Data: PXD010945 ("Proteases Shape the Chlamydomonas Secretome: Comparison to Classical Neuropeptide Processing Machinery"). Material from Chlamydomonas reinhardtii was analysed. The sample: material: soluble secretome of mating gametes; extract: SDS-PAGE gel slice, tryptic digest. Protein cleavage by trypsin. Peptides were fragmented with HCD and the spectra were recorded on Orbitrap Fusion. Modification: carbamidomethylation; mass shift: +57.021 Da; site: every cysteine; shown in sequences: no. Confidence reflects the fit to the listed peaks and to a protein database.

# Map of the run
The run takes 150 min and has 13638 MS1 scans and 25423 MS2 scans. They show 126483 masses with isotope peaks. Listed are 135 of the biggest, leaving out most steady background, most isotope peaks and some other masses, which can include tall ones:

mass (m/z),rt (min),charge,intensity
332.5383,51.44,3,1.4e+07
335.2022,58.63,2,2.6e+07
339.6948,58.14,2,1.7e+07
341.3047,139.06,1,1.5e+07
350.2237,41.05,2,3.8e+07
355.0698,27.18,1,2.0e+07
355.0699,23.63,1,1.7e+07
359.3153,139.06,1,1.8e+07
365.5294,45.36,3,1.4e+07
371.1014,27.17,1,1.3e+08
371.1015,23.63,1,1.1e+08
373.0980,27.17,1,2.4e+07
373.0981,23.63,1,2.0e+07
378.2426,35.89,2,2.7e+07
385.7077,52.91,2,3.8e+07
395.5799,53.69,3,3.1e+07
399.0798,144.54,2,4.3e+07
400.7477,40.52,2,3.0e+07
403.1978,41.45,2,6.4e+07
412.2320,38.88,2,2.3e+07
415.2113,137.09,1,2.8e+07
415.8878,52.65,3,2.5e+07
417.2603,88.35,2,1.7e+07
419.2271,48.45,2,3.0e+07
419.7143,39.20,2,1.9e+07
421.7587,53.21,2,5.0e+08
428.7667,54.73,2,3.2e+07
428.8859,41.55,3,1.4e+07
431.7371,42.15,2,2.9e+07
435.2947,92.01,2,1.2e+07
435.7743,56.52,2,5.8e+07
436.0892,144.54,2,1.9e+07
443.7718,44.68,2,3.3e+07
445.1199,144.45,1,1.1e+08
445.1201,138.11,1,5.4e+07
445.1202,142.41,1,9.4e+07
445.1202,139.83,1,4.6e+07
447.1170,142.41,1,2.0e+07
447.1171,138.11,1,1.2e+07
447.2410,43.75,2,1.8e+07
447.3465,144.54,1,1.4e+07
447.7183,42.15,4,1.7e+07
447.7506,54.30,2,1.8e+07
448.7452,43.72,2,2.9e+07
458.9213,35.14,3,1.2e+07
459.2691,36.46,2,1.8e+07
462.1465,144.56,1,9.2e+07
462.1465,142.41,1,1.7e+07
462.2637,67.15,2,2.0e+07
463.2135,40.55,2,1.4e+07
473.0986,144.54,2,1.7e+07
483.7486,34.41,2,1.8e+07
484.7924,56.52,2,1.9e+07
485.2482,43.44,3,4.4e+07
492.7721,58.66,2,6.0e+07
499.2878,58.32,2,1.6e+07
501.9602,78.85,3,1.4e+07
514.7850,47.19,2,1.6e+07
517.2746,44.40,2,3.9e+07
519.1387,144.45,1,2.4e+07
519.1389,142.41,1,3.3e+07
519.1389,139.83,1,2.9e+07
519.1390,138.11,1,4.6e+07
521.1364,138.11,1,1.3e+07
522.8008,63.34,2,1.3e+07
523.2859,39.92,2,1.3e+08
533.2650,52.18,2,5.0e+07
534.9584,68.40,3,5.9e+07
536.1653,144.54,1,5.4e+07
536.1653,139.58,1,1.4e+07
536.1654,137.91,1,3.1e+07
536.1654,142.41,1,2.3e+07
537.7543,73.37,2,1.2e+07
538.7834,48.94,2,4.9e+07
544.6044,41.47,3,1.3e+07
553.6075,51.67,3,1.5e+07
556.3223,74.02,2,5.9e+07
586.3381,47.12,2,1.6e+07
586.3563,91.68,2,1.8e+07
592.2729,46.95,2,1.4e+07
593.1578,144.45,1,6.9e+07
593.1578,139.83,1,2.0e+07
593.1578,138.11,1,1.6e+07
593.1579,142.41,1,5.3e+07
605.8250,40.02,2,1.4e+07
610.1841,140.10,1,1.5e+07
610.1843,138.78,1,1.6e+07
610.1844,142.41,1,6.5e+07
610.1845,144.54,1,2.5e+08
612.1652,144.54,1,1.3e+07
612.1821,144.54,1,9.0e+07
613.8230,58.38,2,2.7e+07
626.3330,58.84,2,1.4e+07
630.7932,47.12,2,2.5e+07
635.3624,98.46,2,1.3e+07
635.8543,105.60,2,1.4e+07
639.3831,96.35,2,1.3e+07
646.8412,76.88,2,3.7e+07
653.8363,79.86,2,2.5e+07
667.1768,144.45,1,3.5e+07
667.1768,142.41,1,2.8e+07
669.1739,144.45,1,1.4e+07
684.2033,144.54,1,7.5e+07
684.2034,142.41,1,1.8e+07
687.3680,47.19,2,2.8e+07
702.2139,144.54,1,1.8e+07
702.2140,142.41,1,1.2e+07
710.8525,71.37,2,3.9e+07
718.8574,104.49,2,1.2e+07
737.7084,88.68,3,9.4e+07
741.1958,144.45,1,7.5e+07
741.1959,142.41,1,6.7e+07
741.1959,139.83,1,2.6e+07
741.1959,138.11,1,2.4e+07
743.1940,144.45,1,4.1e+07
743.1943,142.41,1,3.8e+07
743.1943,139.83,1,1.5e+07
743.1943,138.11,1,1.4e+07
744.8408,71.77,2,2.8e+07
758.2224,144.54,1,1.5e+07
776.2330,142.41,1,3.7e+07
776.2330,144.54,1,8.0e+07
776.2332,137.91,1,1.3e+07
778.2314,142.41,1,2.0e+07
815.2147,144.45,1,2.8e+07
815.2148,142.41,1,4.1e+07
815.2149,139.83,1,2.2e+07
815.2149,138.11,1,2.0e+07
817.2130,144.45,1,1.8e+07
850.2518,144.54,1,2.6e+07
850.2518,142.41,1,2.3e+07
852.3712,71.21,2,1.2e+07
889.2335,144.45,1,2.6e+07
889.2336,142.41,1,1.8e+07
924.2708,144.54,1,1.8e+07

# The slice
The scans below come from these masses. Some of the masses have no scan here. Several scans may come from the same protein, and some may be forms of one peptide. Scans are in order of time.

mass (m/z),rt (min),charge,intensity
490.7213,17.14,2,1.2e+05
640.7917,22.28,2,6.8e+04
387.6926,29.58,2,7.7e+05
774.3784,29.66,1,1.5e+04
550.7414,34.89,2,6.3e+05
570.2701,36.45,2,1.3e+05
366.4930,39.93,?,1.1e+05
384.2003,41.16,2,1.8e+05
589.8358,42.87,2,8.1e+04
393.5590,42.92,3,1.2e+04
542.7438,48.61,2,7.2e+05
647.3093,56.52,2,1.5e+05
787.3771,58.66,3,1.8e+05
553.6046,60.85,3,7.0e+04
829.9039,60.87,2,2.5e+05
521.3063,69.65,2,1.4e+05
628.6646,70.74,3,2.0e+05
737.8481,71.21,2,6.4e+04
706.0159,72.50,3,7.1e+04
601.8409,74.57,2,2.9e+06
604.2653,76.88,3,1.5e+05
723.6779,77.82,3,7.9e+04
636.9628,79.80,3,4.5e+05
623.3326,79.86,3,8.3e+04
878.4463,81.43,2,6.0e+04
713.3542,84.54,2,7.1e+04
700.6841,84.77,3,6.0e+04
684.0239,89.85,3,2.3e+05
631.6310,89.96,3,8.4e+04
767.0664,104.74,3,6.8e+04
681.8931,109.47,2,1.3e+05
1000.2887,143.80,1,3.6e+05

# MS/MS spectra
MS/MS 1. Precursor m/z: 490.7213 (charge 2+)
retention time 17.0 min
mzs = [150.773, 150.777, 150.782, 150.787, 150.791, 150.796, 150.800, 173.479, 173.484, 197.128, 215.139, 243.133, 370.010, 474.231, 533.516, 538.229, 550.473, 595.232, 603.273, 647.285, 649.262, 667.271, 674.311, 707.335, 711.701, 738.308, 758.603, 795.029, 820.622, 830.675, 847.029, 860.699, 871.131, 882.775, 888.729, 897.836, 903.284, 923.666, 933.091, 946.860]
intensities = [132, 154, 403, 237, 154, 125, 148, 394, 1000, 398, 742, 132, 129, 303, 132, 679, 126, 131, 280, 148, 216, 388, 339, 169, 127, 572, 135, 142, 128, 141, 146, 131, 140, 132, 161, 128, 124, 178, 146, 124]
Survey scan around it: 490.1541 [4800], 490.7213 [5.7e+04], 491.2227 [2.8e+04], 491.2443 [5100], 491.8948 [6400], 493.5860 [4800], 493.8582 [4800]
What each peak is:
ion	m/z
a2	215.139
b2	243.133
y4-CH4SO	474.231
y4	538.229
y5-CH4SO	603.273
y5-H2O	649.262
y5	667.271
y6-CH4SO	674.311
y6	738.308
Matches:
1. ELAESEM(ox)R: 0.90
Protein: Uncharacterized protein (CHLRE_07g339050v5, A8ITH3)

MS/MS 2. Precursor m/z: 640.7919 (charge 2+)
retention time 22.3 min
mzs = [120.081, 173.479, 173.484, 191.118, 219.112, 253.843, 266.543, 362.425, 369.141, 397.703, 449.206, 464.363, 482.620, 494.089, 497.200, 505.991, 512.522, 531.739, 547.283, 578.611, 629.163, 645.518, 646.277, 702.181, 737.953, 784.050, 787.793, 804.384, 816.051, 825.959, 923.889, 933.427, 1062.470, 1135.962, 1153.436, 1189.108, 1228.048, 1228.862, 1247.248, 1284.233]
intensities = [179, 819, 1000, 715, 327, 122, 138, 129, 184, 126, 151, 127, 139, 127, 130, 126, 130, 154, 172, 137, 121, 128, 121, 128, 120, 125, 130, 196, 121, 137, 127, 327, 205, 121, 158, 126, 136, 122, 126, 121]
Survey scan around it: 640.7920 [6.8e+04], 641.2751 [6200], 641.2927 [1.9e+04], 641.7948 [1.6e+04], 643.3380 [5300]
What each peak is:
ion	m/z
immonium F	120.081
a2	191.118
b2	219.112
y9(2+)	531.739
y5	547.283
y7	804.384
y8	933.427
y9	1062.470
Matches:
1. AFEEQESQANK: 0.90
Protein: Serine/threonine-protein phosphatase 2A 55 kDa regulatory subunit B (CHLRE_01g055420v5, A8JCR1)

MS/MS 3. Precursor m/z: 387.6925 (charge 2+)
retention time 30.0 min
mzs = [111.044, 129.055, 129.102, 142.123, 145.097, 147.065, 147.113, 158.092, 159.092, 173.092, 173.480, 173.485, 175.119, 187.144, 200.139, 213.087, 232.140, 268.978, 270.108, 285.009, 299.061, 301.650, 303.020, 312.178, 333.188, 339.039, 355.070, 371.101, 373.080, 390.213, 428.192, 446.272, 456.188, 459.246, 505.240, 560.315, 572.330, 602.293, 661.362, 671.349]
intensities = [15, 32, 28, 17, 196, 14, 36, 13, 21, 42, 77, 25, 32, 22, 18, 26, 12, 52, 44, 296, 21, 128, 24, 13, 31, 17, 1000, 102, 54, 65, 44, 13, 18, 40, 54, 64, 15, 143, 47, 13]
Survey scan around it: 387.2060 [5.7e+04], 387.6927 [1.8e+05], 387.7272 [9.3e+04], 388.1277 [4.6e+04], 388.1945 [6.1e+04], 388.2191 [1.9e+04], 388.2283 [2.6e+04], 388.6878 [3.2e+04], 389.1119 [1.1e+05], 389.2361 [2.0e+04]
What each peak is:
ion	m/z
y1-H2O	129.102
a2	145.097
y1	147.113
immonium W	159.092
b2	173.092
PDG internal	270.108
y5(2+)	301.650
y2	333.188
y3	390.213
PDGW internal	456.188
y4	505.240
y5	602.293
Matches:
1. TAPDGWK: 0.98
Protein: Glutamine synthetase cytosolic isozyme (GLN1, Q42688)

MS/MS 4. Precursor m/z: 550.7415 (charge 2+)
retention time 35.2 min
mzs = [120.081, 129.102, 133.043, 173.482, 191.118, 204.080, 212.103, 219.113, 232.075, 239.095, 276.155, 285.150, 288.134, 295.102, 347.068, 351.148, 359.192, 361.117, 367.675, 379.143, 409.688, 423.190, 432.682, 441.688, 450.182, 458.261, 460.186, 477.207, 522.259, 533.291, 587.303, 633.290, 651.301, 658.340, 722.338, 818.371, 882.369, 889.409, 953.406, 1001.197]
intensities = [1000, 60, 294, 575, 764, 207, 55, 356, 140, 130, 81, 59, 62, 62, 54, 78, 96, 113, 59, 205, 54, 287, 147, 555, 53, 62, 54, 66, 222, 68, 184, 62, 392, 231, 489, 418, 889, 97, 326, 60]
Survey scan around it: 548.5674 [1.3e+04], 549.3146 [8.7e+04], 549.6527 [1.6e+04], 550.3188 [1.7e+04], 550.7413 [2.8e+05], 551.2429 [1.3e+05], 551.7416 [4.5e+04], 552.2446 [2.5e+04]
What each peak is:
ion	m/z
immonium F	120.081
y1-H2O	129.102
immonium C(cam)	133.043
a2	191.118
AC-CO internal	204.080
b2	219.113
AC internal	232.075
y2	276.155
a3	351.148
y3-CH4SO	359.192
CAE internal	361.117
b3	379.143
y7-CH4SO(2+)	409.688
y3	423.190
y7-H2O(2+)	432.682
y7(2+)	441.688
b4	450.182
y4-CH4SO	458.261
CAEV internal	460.186
y8(2+)	477.207
y4	522.259
y5-CH4SO	587.303
y5-H2O	633.290
y5	651.301
y6-CH4SO	658.340
y6	722.338
y7-CH4SO	818.371
y7	882.369
y8-CH4SO	889.409
y8	953.406
Matches:
1. FACAEVM(ox)EK: 0.99
Protein: Glutamine synthetase cytosolic isozyme (GLN1, Q42688)

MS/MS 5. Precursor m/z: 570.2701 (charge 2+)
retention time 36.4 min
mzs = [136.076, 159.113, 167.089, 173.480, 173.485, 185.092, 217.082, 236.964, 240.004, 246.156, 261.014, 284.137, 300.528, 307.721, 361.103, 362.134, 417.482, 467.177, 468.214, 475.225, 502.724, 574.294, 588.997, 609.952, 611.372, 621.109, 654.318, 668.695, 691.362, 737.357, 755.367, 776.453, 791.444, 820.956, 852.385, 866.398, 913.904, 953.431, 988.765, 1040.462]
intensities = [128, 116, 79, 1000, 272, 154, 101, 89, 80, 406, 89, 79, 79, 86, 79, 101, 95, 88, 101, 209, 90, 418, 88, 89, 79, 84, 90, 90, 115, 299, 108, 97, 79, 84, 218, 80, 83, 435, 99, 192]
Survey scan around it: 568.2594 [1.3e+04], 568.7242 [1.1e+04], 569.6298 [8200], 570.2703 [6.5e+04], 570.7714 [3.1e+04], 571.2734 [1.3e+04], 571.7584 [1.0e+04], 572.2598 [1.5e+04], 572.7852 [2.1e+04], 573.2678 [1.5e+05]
What each peak is:
ion	m/z
immonium Y	136.076
a2	159.113
y2	246.156
STDY internal	467.177
y8-H2O(2+)	468.214
y4	475.225
y5	574.294
y6	737.357
y7	852.385
y8	953.431
y9	1040.462
Matches:
1. VSTDYVNDAR: 0.99
Protein: glyceraldehyde-3-phosphate dehydrogenase (NADP(+)) (phosphorylating) (CHLRE_07g354200v5, A8JFT3)

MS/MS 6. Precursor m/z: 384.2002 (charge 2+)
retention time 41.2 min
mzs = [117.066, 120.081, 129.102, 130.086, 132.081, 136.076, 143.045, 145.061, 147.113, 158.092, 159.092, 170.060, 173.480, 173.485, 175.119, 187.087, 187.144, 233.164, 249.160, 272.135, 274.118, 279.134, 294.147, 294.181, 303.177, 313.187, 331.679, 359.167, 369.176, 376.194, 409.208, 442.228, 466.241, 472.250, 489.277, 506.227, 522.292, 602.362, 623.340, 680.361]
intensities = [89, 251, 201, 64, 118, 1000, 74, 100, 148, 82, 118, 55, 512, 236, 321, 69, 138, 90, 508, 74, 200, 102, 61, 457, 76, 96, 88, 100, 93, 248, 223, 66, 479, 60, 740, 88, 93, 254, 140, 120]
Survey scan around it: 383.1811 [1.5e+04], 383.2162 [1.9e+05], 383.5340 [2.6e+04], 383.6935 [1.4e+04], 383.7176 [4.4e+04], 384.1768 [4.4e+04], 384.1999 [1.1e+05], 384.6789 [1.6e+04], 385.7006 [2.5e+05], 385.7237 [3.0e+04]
What each peak is:
ion	m/z
a2	117.066
immonium F	120.081
y1-H2O	129.102
y1-NH3	130.086
b2	145.061
y1	147.113
y2	294.181
y6-H2O(2+)	331.679
y3	409.208
y4	522.292
y5	623.340
y6	680.361
Matches:
1. SGTIDFK: 0.99
Protein: EF-hand domain-containing protein (CHLRE_16g650750v5, A0A2K3CSU1)

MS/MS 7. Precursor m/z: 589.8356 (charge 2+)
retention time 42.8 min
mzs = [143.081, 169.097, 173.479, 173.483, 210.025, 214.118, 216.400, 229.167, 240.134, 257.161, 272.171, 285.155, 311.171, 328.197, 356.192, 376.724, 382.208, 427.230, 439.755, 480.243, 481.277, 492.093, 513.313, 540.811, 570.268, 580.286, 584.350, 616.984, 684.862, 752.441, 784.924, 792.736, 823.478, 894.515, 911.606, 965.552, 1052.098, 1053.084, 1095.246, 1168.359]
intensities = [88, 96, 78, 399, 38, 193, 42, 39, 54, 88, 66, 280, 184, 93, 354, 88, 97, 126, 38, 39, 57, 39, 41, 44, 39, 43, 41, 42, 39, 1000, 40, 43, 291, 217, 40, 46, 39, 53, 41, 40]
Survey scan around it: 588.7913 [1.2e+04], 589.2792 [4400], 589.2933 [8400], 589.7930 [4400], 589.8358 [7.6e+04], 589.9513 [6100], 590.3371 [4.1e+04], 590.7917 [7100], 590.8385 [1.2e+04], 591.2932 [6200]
What each peak is:
ion	m/z
b2	143.081
AP internal	169.097
b3	214.118
AAP internal	240.134
a4	257.161
y2	272.171
b4	285.155
AAAP internal	311.171
y7(2+)	328.197
b5	356.192
y8(2+)	376.724
PAAAA internal	382.208
b6	427.230
PAAAAV internal	481.277
y5	513.313
y6	584.350
y8	752.441
y9	823.478
y10	894.515
y11	965.552
Matches:
1. AAAAAAPAAAAVPR: 0.99
Protein: Uncharacterized protein (CHLRE_07g339050v5, A8ITH3)

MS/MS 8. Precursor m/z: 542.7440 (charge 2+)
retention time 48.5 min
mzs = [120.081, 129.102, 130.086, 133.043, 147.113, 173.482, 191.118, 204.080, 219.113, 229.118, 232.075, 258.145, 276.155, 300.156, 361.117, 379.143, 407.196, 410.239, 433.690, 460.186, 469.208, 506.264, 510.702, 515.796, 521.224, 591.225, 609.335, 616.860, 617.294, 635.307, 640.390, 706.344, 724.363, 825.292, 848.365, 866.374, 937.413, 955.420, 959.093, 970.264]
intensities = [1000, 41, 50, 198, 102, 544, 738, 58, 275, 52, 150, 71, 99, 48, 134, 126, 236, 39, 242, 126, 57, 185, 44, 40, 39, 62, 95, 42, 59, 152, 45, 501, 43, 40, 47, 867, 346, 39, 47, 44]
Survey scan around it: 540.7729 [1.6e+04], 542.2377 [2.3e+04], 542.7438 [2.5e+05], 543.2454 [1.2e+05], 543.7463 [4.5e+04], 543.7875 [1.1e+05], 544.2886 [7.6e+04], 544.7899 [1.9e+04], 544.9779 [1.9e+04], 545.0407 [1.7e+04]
Against scan 4, the neutral mass is about 15.99 Da lighter. Recurring here: scan 4's b2, b3 and y2. Shifted by that mass: scan 4's y3 to 407.196, y4 to 506.264, y5 to 635.307, y6 to 706.344, y7 to 866.374.
What each peak is:
ion	m/z
immonium F	120.081
y1-H2O	129.102
y1-NH3	130.086
immonium C(cam)	133.043
y1	147.113
a2	191.118
AC-CO internal	204.080
b2	219.113
EV internal	229.118
AC internal	232.075
y2-H2O	258.145
y2	276.155
AEV internal	300.156
CAE internal	361.117
b3	379.143
y3	407.196
y7(2+)	433.690
CAEV internal	460.186
y8(2+)	469.208
y4	506.264
y5-H2O	617.294
y5	635.307
y6	706.344
y7-H2O	848.365
y7	866.374
y8	937.413
Matches:
1. FACAEVMEK: 0.99
Protein: Glutamine synthetase cytosolic isozyme (GLN1, Q42688)

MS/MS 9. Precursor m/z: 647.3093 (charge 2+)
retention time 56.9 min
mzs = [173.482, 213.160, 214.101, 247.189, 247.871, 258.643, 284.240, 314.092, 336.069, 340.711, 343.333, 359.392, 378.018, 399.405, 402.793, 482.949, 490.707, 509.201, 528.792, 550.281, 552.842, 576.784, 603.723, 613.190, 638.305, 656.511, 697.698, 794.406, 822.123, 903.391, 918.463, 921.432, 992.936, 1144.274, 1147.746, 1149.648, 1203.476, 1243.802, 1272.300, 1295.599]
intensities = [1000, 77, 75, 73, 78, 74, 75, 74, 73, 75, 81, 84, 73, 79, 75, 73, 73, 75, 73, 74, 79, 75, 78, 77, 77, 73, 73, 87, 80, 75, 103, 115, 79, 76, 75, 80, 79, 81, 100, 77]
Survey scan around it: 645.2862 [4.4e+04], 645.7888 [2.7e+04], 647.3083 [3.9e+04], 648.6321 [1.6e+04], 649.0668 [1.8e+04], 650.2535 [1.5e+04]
What each peak is:
ion	m/z
prec-H2O(2+)	638.305
y8	918.463
Matches:
1. M(ox)DLNSDNLISR: 0.60
Protein: EF-hand domain-containing protein (CHLRE_16g650750v5, A0A2K3CSU1), if the peptide is right

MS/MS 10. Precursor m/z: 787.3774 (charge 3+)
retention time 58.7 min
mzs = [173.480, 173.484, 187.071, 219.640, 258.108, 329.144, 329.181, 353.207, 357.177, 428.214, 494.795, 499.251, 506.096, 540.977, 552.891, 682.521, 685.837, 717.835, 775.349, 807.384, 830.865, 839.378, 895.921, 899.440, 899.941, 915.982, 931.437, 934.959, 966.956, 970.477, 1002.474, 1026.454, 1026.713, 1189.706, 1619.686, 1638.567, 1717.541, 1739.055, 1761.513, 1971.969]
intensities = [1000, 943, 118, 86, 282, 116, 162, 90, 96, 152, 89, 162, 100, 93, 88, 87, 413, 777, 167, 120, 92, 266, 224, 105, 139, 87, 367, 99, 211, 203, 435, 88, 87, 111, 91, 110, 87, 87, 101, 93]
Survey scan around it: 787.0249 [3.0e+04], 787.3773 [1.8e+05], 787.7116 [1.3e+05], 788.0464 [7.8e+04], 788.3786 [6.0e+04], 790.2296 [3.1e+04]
What each peak is:
ion	m/z
b2	187.071
b3	258.108
a4	329.181
b4	357.177
b5	428.214
b6	499.251
y13-CH4SO(2+)	685.837
y13(2+)	717.835
y14(2+)	775.349
y15-CH4SO(2+)	807.384
y15-NH3(2+)	830.865
y15(2+)	839.378
y16(2+)	895.921
y17-CH4SO(2+)	899.440
y17-CH4SO(2+) isotope	899.941
y17(2+)	931.437
y18-CH4SO(2+)	934.959
y18(2+)	966.956
y19-CH4SO(2+)	970.477
y19(2+)	1002.474
Matches:
1. ADAVAAALQDPSATSDRTEM(ox)PAR: 0.90
Protein: Glucosamine/galactosamine-6-phosphate isomerase domain-containing protein (CHLRE_08g370650v5, A0A2K3DH97)

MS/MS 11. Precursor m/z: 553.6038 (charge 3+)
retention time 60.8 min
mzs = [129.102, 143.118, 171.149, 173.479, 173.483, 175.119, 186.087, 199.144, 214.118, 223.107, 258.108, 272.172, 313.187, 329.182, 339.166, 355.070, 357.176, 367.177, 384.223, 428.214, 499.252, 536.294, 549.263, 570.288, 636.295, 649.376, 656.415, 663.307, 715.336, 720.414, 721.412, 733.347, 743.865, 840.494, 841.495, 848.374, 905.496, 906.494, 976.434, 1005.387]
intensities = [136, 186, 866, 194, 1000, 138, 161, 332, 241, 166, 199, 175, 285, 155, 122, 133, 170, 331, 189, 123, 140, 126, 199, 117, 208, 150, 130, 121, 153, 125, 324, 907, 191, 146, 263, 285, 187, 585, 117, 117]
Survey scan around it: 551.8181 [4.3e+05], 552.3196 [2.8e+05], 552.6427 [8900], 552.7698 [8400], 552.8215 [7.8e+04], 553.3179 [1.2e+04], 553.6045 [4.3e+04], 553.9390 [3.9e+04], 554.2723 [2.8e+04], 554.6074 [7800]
Compared with scan 10, the neutral mass is about 701.32 Da lighter. Shared peaks include that scan's b3, b4, b5 and b6. Moved by the same mass, divided by the ion's charge: that scan's y13(2+) to 367.177 (y7(2+) here).
What each peak is:
ion	m/z
y1	175.119
AAA internal	214.118
b3	258.108
ALQ internal	313.187
a4	329.182
b4-H2O	339.166
b4	357.176
y7(2+)	367.177
AALQ internal	384.223
b5	428.214
b6	499.252
y5	549.263
b7	570.288
y6	636.295
y7-H2O	715.336
y7	733.347
y8	848.374
y9	976.434
Matches:
1. ADAVAAALQDPSATSDR: 0.99
Protein: Glucosamine/galactosamine-6-phosphate isomerase domain-containing protein (CHLRE_08g370650v5, A0A2K3DH97)

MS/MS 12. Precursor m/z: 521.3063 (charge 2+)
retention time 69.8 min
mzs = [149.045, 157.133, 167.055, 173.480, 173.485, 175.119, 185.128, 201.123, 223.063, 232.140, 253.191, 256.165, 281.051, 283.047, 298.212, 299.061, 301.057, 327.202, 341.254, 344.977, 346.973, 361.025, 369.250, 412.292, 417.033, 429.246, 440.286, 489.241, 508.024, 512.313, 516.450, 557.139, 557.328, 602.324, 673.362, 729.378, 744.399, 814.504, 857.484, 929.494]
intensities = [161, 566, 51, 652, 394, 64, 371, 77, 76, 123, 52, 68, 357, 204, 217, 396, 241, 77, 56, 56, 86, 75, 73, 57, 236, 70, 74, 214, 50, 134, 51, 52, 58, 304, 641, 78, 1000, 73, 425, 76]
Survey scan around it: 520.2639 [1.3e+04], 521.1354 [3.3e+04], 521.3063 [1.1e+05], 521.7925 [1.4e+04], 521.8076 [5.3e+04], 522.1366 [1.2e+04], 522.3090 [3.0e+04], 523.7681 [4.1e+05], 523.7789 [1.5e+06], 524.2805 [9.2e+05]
What each peak is:
ion	m/z
a2	157.133
y1	175.119
b2	185.128
y2	232.140
IAA internal	256.165
b3	298.212
a4	341.254
b4	369.250
a5	412.292
y8(2+)	429.246
b5	440.286
y4	489.241
y5	602.324
y6	673.362
y7	744.399
y8	857.484
Matches:
1. ALIAALQEGR: 0.99
Protein: D-isomer specific 2-hydroxyacid dehydrogenase NAD-binding domain-containing protein (CHLRE_16g689700v5, A0A2K3CU69)

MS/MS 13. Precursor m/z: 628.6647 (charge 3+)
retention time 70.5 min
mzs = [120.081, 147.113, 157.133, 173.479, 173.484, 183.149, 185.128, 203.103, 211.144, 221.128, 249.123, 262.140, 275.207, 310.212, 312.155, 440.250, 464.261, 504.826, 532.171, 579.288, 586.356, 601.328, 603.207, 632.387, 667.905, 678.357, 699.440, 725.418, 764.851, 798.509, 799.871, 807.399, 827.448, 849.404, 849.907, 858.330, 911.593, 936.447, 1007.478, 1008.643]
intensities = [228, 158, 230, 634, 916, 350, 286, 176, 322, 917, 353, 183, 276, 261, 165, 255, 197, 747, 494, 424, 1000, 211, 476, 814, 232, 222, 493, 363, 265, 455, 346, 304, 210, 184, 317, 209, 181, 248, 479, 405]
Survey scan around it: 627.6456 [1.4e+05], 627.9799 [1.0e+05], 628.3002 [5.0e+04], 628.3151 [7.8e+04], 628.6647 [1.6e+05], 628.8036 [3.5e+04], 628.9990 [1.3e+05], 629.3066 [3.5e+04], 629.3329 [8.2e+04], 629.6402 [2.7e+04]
What each peak is:
ion	m/z
y1	147.113
PL-CO internal	183.149
a2	203.103
PL internal	211.144
y2	275.207
PLV internal	310.212
PVD internal	312.155
PVDK internal	440.250
y9(2+)	504.826
b5-H2O	532.171
y5	586.356
b6-H2O	603.207
y12(2+)	632.387
y13(2+)	667.905
y6	699.440
y14(2+)	725.418
y7	798.509
y16(2+)	827.448
b9-H2O	858.330
y8	911.593
y9	1008.643
Matches:
1. ETGM(ox)DAPGTPLVLPVDKK: 0.99
Protein: Glucosamine/galactosamine-6-phosphate isomerase domain-containing protein (CHLRE_08g370650v5, A0A2K3DH97)

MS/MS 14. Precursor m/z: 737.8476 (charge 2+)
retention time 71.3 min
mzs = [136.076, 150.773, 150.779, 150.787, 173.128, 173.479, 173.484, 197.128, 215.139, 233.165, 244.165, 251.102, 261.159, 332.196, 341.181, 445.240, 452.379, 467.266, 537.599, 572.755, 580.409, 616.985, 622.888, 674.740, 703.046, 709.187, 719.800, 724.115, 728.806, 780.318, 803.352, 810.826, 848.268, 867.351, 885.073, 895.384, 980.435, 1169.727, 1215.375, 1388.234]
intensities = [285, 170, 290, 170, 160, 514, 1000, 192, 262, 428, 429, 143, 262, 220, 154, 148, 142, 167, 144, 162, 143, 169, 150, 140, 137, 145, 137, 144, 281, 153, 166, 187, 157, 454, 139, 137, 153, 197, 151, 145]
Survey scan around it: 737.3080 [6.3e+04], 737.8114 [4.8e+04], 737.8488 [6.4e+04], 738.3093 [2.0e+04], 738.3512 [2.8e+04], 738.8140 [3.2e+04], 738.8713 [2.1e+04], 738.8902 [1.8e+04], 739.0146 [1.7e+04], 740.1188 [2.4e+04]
What each peak is:
ion	m/z
immonium Y	136.076
a2	233.165
b2	261.159
b3	332.196
y7	780.318
y8-CH4SO	803.352
y8	867.351
y9	980.435
Matches:
1. LFAYISGANEDM(ox)K: 0.90
Protein: SOUL heme-binding protein (CHLRE_06g299700v5, A0A2K3DQW1)

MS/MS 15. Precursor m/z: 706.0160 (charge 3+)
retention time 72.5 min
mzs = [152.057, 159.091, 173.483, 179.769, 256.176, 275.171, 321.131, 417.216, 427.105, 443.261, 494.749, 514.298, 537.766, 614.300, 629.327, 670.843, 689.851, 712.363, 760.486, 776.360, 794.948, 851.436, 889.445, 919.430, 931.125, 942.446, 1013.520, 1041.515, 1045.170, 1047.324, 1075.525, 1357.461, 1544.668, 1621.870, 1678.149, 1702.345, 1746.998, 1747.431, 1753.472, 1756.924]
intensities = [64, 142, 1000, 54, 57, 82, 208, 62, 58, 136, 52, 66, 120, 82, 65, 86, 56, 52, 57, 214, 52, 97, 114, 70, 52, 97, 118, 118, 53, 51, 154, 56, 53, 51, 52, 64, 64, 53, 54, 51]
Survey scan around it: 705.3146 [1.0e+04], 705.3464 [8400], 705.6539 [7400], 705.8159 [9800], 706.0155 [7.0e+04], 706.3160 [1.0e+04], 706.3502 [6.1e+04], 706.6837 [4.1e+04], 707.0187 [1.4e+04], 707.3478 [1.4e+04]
What each peak is:
ion	m/z
immonium W	159.091
b2	256.176
y3	275.171
y5	443.261
y6	514.298
b11(2+)	614.300
y7	629.327
b12(2+)	670.843
y8-CH4SO	712.363
y8	776.360
y9	889.445
b9	942.446
a10	1013.520
b10	1041.515
y10	1075.525
Matches:
1. VRPVEGGSCVWLM(ox)DAPAAGK: 0.90
Protein: Glucosamine/galactosamine-6-phosphate isomerase domain-containing protein (CHLRE_08g370650v5, A0A2K3DH97)

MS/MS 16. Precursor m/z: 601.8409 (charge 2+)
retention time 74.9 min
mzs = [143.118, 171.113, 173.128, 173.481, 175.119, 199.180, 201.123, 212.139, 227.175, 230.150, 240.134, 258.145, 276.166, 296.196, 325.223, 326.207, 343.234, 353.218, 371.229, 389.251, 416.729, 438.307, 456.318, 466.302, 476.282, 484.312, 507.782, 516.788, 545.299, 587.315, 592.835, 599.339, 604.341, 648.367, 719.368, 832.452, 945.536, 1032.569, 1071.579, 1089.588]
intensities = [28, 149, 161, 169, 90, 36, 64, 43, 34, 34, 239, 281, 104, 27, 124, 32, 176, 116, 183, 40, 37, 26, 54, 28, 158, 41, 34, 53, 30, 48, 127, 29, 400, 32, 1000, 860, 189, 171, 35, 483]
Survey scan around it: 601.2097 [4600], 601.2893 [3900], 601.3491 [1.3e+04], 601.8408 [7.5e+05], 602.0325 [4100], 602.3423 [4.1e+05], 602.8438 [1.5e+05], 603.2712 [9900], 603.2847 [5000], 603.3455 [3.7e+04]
What each peak is:
ion	m/z
a2	143.118
b2	171.113
SL-CO internal	173.128
y1	175.119
LL-CO internal	199.180
SL internal	201.123
LL internal	227.175
a3	230.150
b3-H2O	240.134
b3	258.145
y2	276.166
a4	343.234
b4-H2O	353.218
b4	371.229
y3	389.251
y7(2+)	416.729
a5	456.318
b5-H2O	466.302
y4	476.282
b5	484.312
y9-H2O(2+)	507.782
y9(2+)	516.788
y10(2+)	545.299
y5-NH3	587.315
prec-H2O(2+)	592.835
b6	599.339
y5	604.341
y6	719.368
y7	832.452
y8	945.536
y9	1032.569
y10-H2O	1071.579
y10	1089.588
Matches:
1. IGSLLDQSITR: 0.99
Protein: Glutamine synthetase cytosolic isozyme (GLN1, Q42688)

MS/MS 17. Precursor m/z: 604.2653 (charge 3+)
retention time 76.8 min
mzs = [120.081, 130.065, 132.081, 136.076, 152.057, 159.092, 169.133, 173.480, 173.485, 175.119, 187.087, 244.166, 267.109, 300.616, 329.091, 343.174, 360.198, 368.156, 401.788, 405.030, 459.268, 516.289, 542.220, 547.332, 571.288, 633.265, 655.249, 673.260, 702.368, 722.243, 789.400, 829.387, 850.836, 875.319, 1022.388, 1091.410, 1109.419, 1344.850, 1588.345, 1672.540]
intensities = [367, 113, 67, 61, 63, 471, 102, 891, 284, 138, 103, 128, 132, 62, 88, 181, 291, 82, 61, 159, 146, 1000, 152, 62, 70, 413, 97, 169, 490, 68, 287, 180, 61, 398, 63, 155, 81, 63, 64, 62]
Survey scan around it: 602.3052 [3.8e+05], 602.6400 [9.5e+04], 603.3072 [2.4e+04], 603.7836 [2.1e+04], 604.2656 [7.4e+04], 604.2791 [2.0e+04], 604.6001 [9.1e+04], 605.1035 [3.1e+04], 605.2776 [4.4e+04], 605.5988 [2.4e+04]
What each peak is:
ion	m/z
immonium F	120.081
immonium W	159.092
y1	175.119
b2	267.109
y3-NH3	343.174
y3	360.198
b3	368.156
y4	459.268
y5	516.289
b5	542.220
b6-H2O	655.249
b6	673.260
y6	702.368
y7	789.400
b8	875.319
b9	1022.388
b10-H2O	1091.410
b10	1109.419
Matches:
1. HETSSMSDFSWGVANR: 0.99
Protein: Glutamine synthetase cytosolic isozyme (GLN1, Q42688)

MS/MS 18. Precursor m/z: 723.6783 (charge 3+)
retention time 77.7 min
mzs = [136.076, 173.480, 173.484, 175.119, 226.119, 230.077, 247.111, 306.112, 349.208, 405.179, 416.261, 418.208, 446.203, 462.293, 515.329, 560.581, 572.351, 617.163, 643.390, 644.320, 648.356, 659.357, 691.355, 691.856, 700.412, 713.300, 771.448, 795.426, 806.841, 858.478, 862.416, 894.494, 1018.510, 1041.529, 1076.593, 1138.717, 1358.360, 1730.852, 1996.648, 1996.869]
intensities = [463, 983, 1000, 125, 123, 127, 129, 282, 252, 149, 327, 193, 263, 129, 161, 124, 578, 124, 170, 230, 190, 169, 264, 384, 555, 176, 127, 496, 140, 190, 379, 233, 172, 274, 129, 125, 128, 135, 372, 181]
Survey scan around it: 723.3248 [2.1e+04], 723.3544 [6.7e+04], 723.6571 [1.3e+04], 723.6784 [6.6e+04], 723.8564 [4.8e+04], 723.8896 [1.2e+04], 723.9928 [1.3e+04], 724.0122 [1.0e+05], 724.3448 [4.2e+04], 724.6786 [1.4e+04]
What each peak is:
ion	m/z
immonium Y	136.076
y1	175.119
y4	416.261
a5	418.208
b5	446.203
y5	515.329
y6	572.351
y7	643.390
y8	700.412
y9	771.448
y10	858.478
y17(2+)	862.416
y11	1018.510
Matches:
1. GGYPAPQGPYYCSAGAGVAIGR: 0.90
Protein: Glutamine synthetase cytosolic isozyme (GLN1, Q42688)

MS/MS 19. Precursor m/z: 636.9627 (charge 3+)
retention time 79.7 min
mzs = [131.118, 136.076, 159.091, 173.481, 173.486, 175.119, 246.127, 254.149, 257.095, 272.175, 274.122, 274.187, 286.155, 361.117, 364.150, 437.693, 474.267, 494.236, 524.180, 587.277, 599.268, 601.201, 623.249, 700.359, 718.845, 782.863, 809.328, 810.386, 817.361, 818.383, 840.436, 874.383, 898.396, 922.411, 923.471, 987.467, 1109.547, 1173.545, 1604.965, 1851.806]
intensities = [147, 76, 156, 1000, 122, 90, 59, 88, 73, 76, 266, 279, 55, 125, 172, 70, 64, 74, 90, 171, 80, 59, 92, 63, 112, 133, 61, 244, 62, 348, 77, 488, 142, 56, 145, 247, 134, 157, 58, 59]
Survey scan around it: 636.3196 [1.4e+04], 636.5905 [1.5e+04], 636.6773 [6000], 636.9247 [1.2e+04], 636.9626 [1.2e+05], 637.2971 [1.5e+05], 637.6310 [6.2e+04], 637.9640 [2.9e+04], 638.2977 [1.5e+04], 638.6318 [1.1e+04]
What each peak is:
ion	m/z
immonium Y	136.076
immonium W	159.091
y1	175.119
a2	246.127
b2	274.122
y2	274.187
VW internal	286.155
CAE internal	361.117
AEY internal	364.150
y8(2+)	437.693
y9(2+)	494.236
CAEY internal	524.180
y10(2+)	587.277
y15(3+)	599.268
y13(2+)	782.863
y8-CH4SO	810.386
y7	817.361
y14(2+)	818.383
y8	874.383
y15(2+)	898.396
b7	922.411
y9-CH4SO	923.471
y9	987.467
y10-CH4SO	1109.547
y10	1173.545
Matches:
1. ICAEYVWIGGSM(ox)HDVR: 0.99
Protein: Glutamine synthetase cytosolic isozyme (GLN1, Q42688)

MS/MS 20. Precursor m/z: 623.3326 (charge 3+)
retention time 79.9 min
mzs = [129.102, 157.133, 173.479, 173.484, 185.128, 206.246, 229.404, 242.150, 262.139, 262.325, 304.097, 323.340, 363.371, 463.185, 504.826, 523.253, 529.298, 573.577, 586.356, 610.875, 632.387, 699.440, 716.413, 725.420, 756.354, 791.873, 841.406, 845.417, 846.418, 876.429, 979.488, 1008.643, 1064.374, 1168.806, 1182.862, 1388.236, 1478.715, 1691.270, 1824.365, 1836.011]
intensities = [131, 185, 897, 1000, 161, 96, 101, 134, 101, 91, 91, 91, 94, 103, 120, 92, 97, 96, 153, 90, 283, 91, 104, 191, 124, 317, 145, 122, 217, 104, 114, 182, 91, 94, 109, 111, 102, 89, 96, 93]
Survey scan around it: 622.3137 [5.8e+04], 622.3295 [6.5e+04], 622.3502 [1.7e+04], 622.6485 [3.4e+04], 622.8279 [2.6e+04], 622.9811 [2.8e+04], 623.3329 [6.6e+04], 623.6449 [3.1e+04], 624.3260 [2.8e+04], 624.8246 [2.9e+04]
Relative to scan 13, this peptide measures about 16.00 Da lighter. The peaks in common include scan 13's y5, y6, y9, y9(2+), y12(2+) and y14(2+).
What each peak is:
ion	m/z
y1-H2O	129.102
y9(2+)	504.826
y5	586.356
y12(2+)	632.387
y6	699.440
y14-H2O(2+)	716.413
y14(2+)	725.420
y9	1008.643
Matches:
1. ETGMDAPGTPLVLPVDKK: 0.90
Protein: Glucosamine/galactosamine-6-phosphate isomerase domain-containing protein (CHLRE_08g370650v5, A0A2K3DH97)

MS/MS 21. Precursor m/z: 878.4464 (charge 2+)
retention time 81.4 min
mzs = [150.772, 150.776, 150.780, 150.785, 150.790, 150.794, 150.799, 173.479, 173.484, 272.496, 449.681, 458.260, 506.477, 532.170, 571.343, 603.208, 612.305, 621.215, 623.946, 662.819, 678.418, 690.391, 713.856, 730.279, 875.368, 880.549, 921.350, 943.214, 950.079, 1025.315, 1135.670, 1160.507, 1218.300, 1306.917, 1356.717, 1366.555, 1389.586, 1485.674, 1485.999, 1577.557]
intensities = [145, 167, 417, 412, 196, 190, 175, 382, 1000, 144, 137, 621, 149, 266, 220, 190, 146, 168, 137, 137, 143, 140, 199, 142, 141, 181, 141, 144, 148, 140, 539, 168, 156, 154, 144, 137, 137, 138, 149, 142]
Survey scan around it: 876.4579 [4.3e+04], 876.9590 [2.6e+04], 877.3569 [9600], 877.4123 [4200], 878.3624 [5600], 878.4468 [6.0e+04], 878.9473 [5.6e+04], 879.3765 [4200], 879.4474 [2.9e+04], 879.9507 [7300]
Relative to scan 13, this peptide measures about 128.09 Da lighter. Moved by the same mass: scan 13's y5 to 458.260 (y4 here), y6 to 571.343 (y5 here), y9 to 880.549 (y8 here).
What each peak is:
ion	m/z
y4	458.260
b5-H2O	532.170
y5	571.343
b6-H2O	603.208
b6	621.215
y8	880.549
y11	1135.670
Matches:
1. ETGM(ox)DAPGTPLVLPVDK: 0.90
Protein: Glucosamine/galactosamine-6-phosphate isomerase domain-containing protein (CHLRE_08g370650v5, A0A2K3DH97)

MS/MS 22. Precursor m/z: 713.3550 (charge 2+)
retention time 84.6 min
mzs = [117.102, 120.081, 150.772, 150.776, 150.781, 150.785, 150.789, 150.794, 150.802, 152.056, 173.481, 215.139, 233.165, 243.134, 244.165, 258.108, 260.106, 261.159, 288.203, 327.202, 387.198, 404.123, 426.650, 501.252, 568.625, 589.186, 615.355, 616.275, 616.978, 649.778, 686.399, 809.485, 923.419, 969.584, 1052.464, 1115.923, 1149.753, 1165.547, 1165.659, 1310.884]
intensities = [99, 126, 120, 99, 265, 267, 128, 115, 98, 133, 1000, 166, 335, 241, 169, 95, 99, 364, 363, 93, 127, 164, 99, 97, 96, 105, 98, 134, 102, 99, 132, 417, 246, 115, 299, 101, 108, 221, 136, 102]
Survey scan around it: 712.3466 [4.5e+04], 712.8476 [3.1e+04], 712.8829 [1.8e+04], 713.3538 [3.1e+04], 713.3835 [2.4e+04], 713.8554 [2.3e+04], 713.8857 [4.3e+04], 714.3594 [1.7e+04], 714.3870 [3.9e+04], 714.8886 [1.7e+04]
What each peak is:
ion	m/z
immonium F	120.081
a2	233.165
b2	261.159
y2	288.203
y7	923.419
y8	1052.464
y9	1165.547
Matches:
1. LFLEQDNYDIR: 0.90
Protein: Uncharacterized protein (CHLRE_09g393350v5, A8IZU4)

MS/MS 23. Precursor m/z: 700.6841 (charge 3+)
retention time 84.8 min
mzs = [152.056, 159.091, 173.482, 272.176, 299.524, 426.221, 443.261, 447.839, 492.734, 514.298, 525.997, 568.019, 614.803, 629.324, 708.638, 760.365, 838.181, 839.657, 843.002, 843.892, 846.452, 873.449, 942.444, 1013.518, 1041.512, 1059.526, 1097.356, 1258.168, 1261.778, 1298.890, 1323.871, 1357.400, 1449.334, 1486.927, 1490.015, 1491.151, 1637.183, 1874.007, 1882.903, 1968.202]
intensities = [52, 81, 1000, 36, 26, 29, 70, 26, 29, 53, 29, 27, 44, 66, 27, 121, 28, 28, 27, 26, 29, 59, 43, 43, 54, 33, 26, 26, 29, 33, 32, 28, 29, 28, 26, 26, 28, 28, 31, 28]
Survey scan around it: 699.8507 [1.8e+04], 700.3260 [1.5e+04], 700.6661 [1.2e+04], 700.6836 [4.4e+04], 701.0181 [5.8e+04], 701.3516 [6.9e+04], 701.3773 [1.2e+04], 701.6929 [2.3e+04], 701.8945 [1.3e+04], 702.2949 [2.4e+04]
Relative to scan 15, this peptide measures about 16.00 Da lighter. Recurring here: that scan's b9, b10, y5, y6 and y7. Shifted by that mass: that scan's y8 to 760.365, y9 to 873.449, y10 to 1059.526.
What each peak is:
ion	m/z
immonium W	159.091
y5	443.261
y6	514.298
y7	629.324
y8	760.365
y9	873.449
b9	942.444
a10	1013.518
b10	1041.512
y10	1059.526
Matches:
1. VRPVEGGSCVWLMDAPAAGK: 0.90
Protein: Glucosamine/galactosamine-6-phosphate isomerase domain-containing protein (CHLRE_08g370650v5, A0A2K3DH97)

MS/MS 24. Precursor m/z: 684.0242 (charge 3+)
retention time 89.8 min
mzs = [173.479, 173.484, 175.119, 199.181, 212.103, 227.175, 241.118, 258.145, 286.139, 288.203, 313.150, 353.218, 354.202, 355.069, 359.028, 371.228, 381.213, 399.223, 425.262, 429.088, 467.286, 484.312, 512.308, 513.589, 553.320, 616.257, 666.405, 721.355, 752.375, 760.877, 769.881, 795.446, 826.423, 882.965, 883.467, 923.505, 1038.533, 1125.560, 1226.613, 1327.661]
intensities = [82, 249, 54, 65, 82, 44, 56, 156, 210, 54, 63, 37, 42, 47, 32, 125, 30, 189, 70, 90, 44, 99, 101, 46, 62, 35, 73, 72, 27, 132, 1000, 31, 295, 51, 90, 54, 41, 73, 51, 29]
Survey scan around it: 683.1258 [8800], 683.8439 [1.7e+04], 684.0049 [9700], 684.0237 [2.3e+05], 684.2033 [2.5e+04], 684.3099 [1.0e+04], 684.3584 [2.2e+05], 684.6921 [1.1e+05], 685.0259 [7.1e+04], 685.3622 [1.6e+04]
What each peak is: none
Matches: unassigned

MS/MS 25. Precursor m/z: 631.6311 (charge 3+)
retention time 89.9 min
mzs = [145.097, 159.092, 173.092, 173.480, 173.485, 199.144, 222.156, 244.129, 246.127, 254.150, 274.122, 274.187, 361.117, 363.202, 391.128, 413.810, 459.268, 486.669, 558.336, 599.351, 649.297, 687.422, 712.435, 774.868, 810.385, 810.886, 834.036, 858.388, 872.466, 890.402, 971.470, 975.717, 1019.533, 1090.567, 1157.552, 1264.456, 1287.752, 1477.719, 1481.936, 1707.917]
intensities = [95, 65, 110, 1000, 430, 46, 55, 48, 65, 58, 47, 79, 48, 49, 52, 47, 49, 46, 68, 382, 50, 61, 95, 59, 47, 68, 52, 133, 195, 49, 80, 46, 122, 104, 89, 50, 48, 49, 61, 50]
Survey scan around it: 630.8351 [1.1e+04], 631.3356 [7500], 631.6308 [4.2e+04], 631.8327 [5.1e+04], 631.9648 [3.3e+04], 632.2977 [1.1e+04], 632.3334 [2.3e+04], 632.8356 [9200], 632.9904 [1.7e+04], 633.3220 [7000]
Against scan 19, the neutral mass is about 15.99 Da lighter. Recurring here: that scan's b2 and y2. Shifted by that mass, divided by the ion's charge: scan 19's y8 to 858.388, y9 to 971.470, y10 to 1157.552, y13(2+) to 774.868, y14(2+) to 810.385.
What each peak is:
ion	m/z
immonium W	159.092
a2	246.127
b2	274.122
y2	274.187
y13(2+)	774.868
y14(2+)	810.385
y14(2+) isotope	810.886
y8	858.388
y15(2+)	890.402
y9	971.470
y10	1157.552
Matches:
1. ICAEYVWIGGSMHDVR: 0.90
Protein: Glutamine synthetase cytosolic isozyme (GLN1, Q42688)
Probably mixed in: TAAFCIPVVER [z=2] - b2 173.092, b3 244.129, y5 599.351, y6 712.435, y7 872.466, y8 1019.533, y9 1090.567

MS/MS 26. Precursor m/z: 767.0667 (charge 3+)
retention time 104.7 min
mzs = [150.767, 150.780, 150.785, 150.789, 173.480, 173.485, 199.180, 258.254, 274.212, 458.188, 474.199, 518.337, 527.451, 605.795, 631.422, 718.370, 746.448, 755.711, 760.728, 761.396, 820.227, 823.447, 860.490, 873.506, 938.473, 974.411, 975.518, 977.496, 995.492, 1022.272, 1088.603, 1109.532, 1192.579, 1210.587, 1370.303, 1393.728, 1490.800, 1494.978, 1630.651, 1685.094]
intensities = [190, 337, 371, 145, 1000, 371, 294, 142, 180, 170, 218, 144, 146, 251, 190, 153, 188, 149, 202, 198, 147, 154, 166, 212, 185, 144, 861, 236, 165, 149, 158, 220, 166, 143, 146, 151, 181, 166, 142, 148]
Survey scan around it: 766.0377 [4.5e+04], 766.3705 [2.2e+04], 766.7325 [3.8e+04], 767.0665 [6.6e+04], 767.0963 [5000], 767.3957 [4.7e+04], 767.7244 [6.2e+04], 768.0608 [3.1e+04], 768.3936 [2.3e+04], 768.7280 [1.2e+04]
What each peak is: none
Matches: no reliable match

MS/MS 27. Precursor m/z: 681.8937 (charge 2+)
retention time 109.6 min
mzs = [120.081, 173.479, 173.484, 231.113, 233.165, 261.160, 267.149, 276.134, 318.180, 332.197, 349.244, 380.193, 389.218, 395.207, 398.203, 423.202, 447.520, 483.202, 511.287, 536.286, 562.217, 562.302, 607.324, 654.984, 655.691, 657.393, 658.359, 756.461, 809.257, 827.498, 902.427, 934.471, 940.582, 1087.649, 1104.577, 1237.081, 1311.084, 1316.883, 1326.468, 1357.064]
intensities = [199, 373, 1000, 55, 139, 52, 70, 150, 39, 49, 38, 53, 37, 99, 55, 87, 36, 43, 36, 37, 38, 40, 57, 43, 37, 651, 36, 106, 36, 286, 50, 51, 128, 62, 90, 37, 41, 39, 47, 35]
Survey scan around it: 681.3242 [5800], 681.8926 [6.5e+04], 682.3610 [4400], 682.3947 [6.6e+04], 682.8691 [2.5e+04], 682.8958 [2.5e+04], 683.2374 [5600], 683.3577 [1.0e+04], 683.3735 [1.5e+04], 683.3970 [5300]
What each peak is:
ion	m/z
immonium F	120.081
b3	276.134
FLA internal	332.197
a4	395.207
PGGSV internal	398.203
b4	423.202
PGGSVL internal	511.287
b5	536.286
b6	607.324
y7	657.393
y8	756.461
y9	827.498
y10	940.582
y11	1087.649
Matches:
1. GAFFLAVPGGSVLK: 0.90
Protein: Glucosamine/galactosamine-6-phosphate isomerase domain-containing protein (CHLRE_08g370650v5, A0A2K3DH97)

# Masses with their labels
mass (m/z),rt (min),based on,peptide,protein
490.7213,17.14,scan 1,ELAESEM(ox)R,Uncharacterized protein (A8ITH3)
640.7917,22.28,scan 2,AFEEQESQANK,Serine/threonine-protein phosphatase 2A 55 kDa regulatory subunit B (A8JCR1)
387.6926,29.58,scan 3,TAPDGWK,GLN1
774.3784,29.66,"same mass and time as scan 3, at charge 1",TAPDGWK,GLN1
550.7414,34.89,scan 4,FACAEVM(ox)EK,GLN1
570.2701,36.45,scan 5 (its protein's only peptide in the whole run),VSTDYVNDAR,glyceraldehyde-3-phosphate dehydrogenase (NADP(+)) (phosphorylating) (A8JFT3) (rests on one peptide)
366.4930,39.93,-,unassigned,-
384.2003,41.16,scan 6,SGTIDFK,EF-hand domain-containing protein (A0A2K3CSU1)
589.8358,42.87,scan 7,AAAAAAPAAAAVPR,Uncharacterized protein (A8ITH3)
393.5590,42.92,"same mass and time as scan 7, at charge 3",AAAAAAPAAAAVPR,Uncharacterized protein (A8ITH3)
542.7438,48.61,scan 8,FACAEVMEK,GLN1
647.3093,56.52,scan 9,M(ox)DLNSDNLISR (uncertain),"EF-hand domain-containing protein (A0A2K3CSU1), if the peptide is right"
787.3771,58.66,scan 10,ADAVAAALQDPSATSDRTEM(ox)PAR,Glucosamine/galactosamine-6-phosphate isomerase domain-containing protein (A0A2K3DH97)
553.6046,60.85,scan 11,ADAVAAALQDPSATSDR,Glucosamine/galactosamine-6-phosphate isomerase domain-containing protein (A0A2K3DH97)
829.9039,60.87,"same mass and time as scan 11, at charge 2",ADAVAAALQDPSATSDR,Glucosamine/galactosamine-6-phosphate isomerase domain-containing protein (A0A2K3DH97)
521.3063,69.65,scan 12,ALIAALQEGR,D-isomer specific 2-hydroxyacid dehydrogenase NAD-binding domain-containing protein (A0A2K3CU69)
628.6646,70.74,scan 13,ETGM(ox)DAPGTPLVLPVDKK,Glucosamine/galactosamine-6-phosphate isomerase domain-containing protein (A0A2K3DH97)
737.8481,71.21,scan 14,LFAYISGANEDM(ox)K,SOUL heme-binding protein (A0A2K3DQW1)
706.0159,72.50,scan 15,VRPVEGGSCVWLM(ox)DAPAAGK,Glucosamine/galactosamine-6-phosphate isomerase domain-containing protein (A0A2K3DH97)
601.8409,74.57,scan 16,IGSLLDQSITR,GLN1
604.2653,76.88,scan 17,HETSSMSDFSWGVANR,GLN1
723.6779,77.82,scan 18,GGYPAPQGPYYCSAGAGVAIGR,GLN1
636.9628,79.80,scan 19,ICAEYVWIGGSM(ox)HDVR,GLN1
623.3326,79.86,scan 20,ETGMDAPGTPLVLPVDKK,Glucosamine/galactosamine-6-phosphate isomerase domain-containing protein (A0A2K3DH97)
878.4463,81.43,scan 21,ETGM(ox)DAPGTPLVLPVDK,Glucosamine/galactosamine-6-phosphate isomerase domain-containing protein (A0A2K3DH97)
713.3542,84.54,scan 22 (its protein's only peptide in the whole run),LFLEQDNYDIR,Uncharacterized protein (A8IZU4) (rests on one peptide)
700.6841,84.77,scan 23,VRPVEGGSCVWLMDAPAAGK,Glucosamine/galactosamine-6-phosphate isomerase domain-containing protein (A0A2K3DH97)
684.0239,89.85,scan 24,unassigned,-
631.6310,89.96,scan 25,ICAEYVWIGGSMHDVR,GLN1
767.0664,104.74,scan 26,unassigned,-
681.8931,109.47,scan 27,GAFFLAVPGGSVLK,Glucosamine/galactosamine-6-phosphate isomerase domain-containing protein (A0A2K3DH97)
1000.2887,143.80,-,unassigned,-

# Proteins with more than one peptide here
- Scans 1 and 7: 2 peptides of Uncharacterized protein (CHLRE_07g339050v5, A8ITH3). These scans cover residues 122-135 and 295-302 of its 312 residues.
- Scans 3, 4, 8, 16, 17, 18, 19 and 25: 6 peptides of Glutamine synthetase cytosolic isozyme (GLN1, Q42688). These scans cover residues 15-25, 38-53, 137-145, 175-196, 286-292 and 324-339 of its 382 residues.
- Scans 10, 11, 13, 15, 20, 21, 23 and 27: 6 peptides of Glucosamine/galactosamine-6-phosphate isomerase domain-containing protein (CHLRE_08g370650v5, A0A2K3DH97). These scans cover residues 110-123, 237-254, 282-304 and 306-325 of its 345 residues.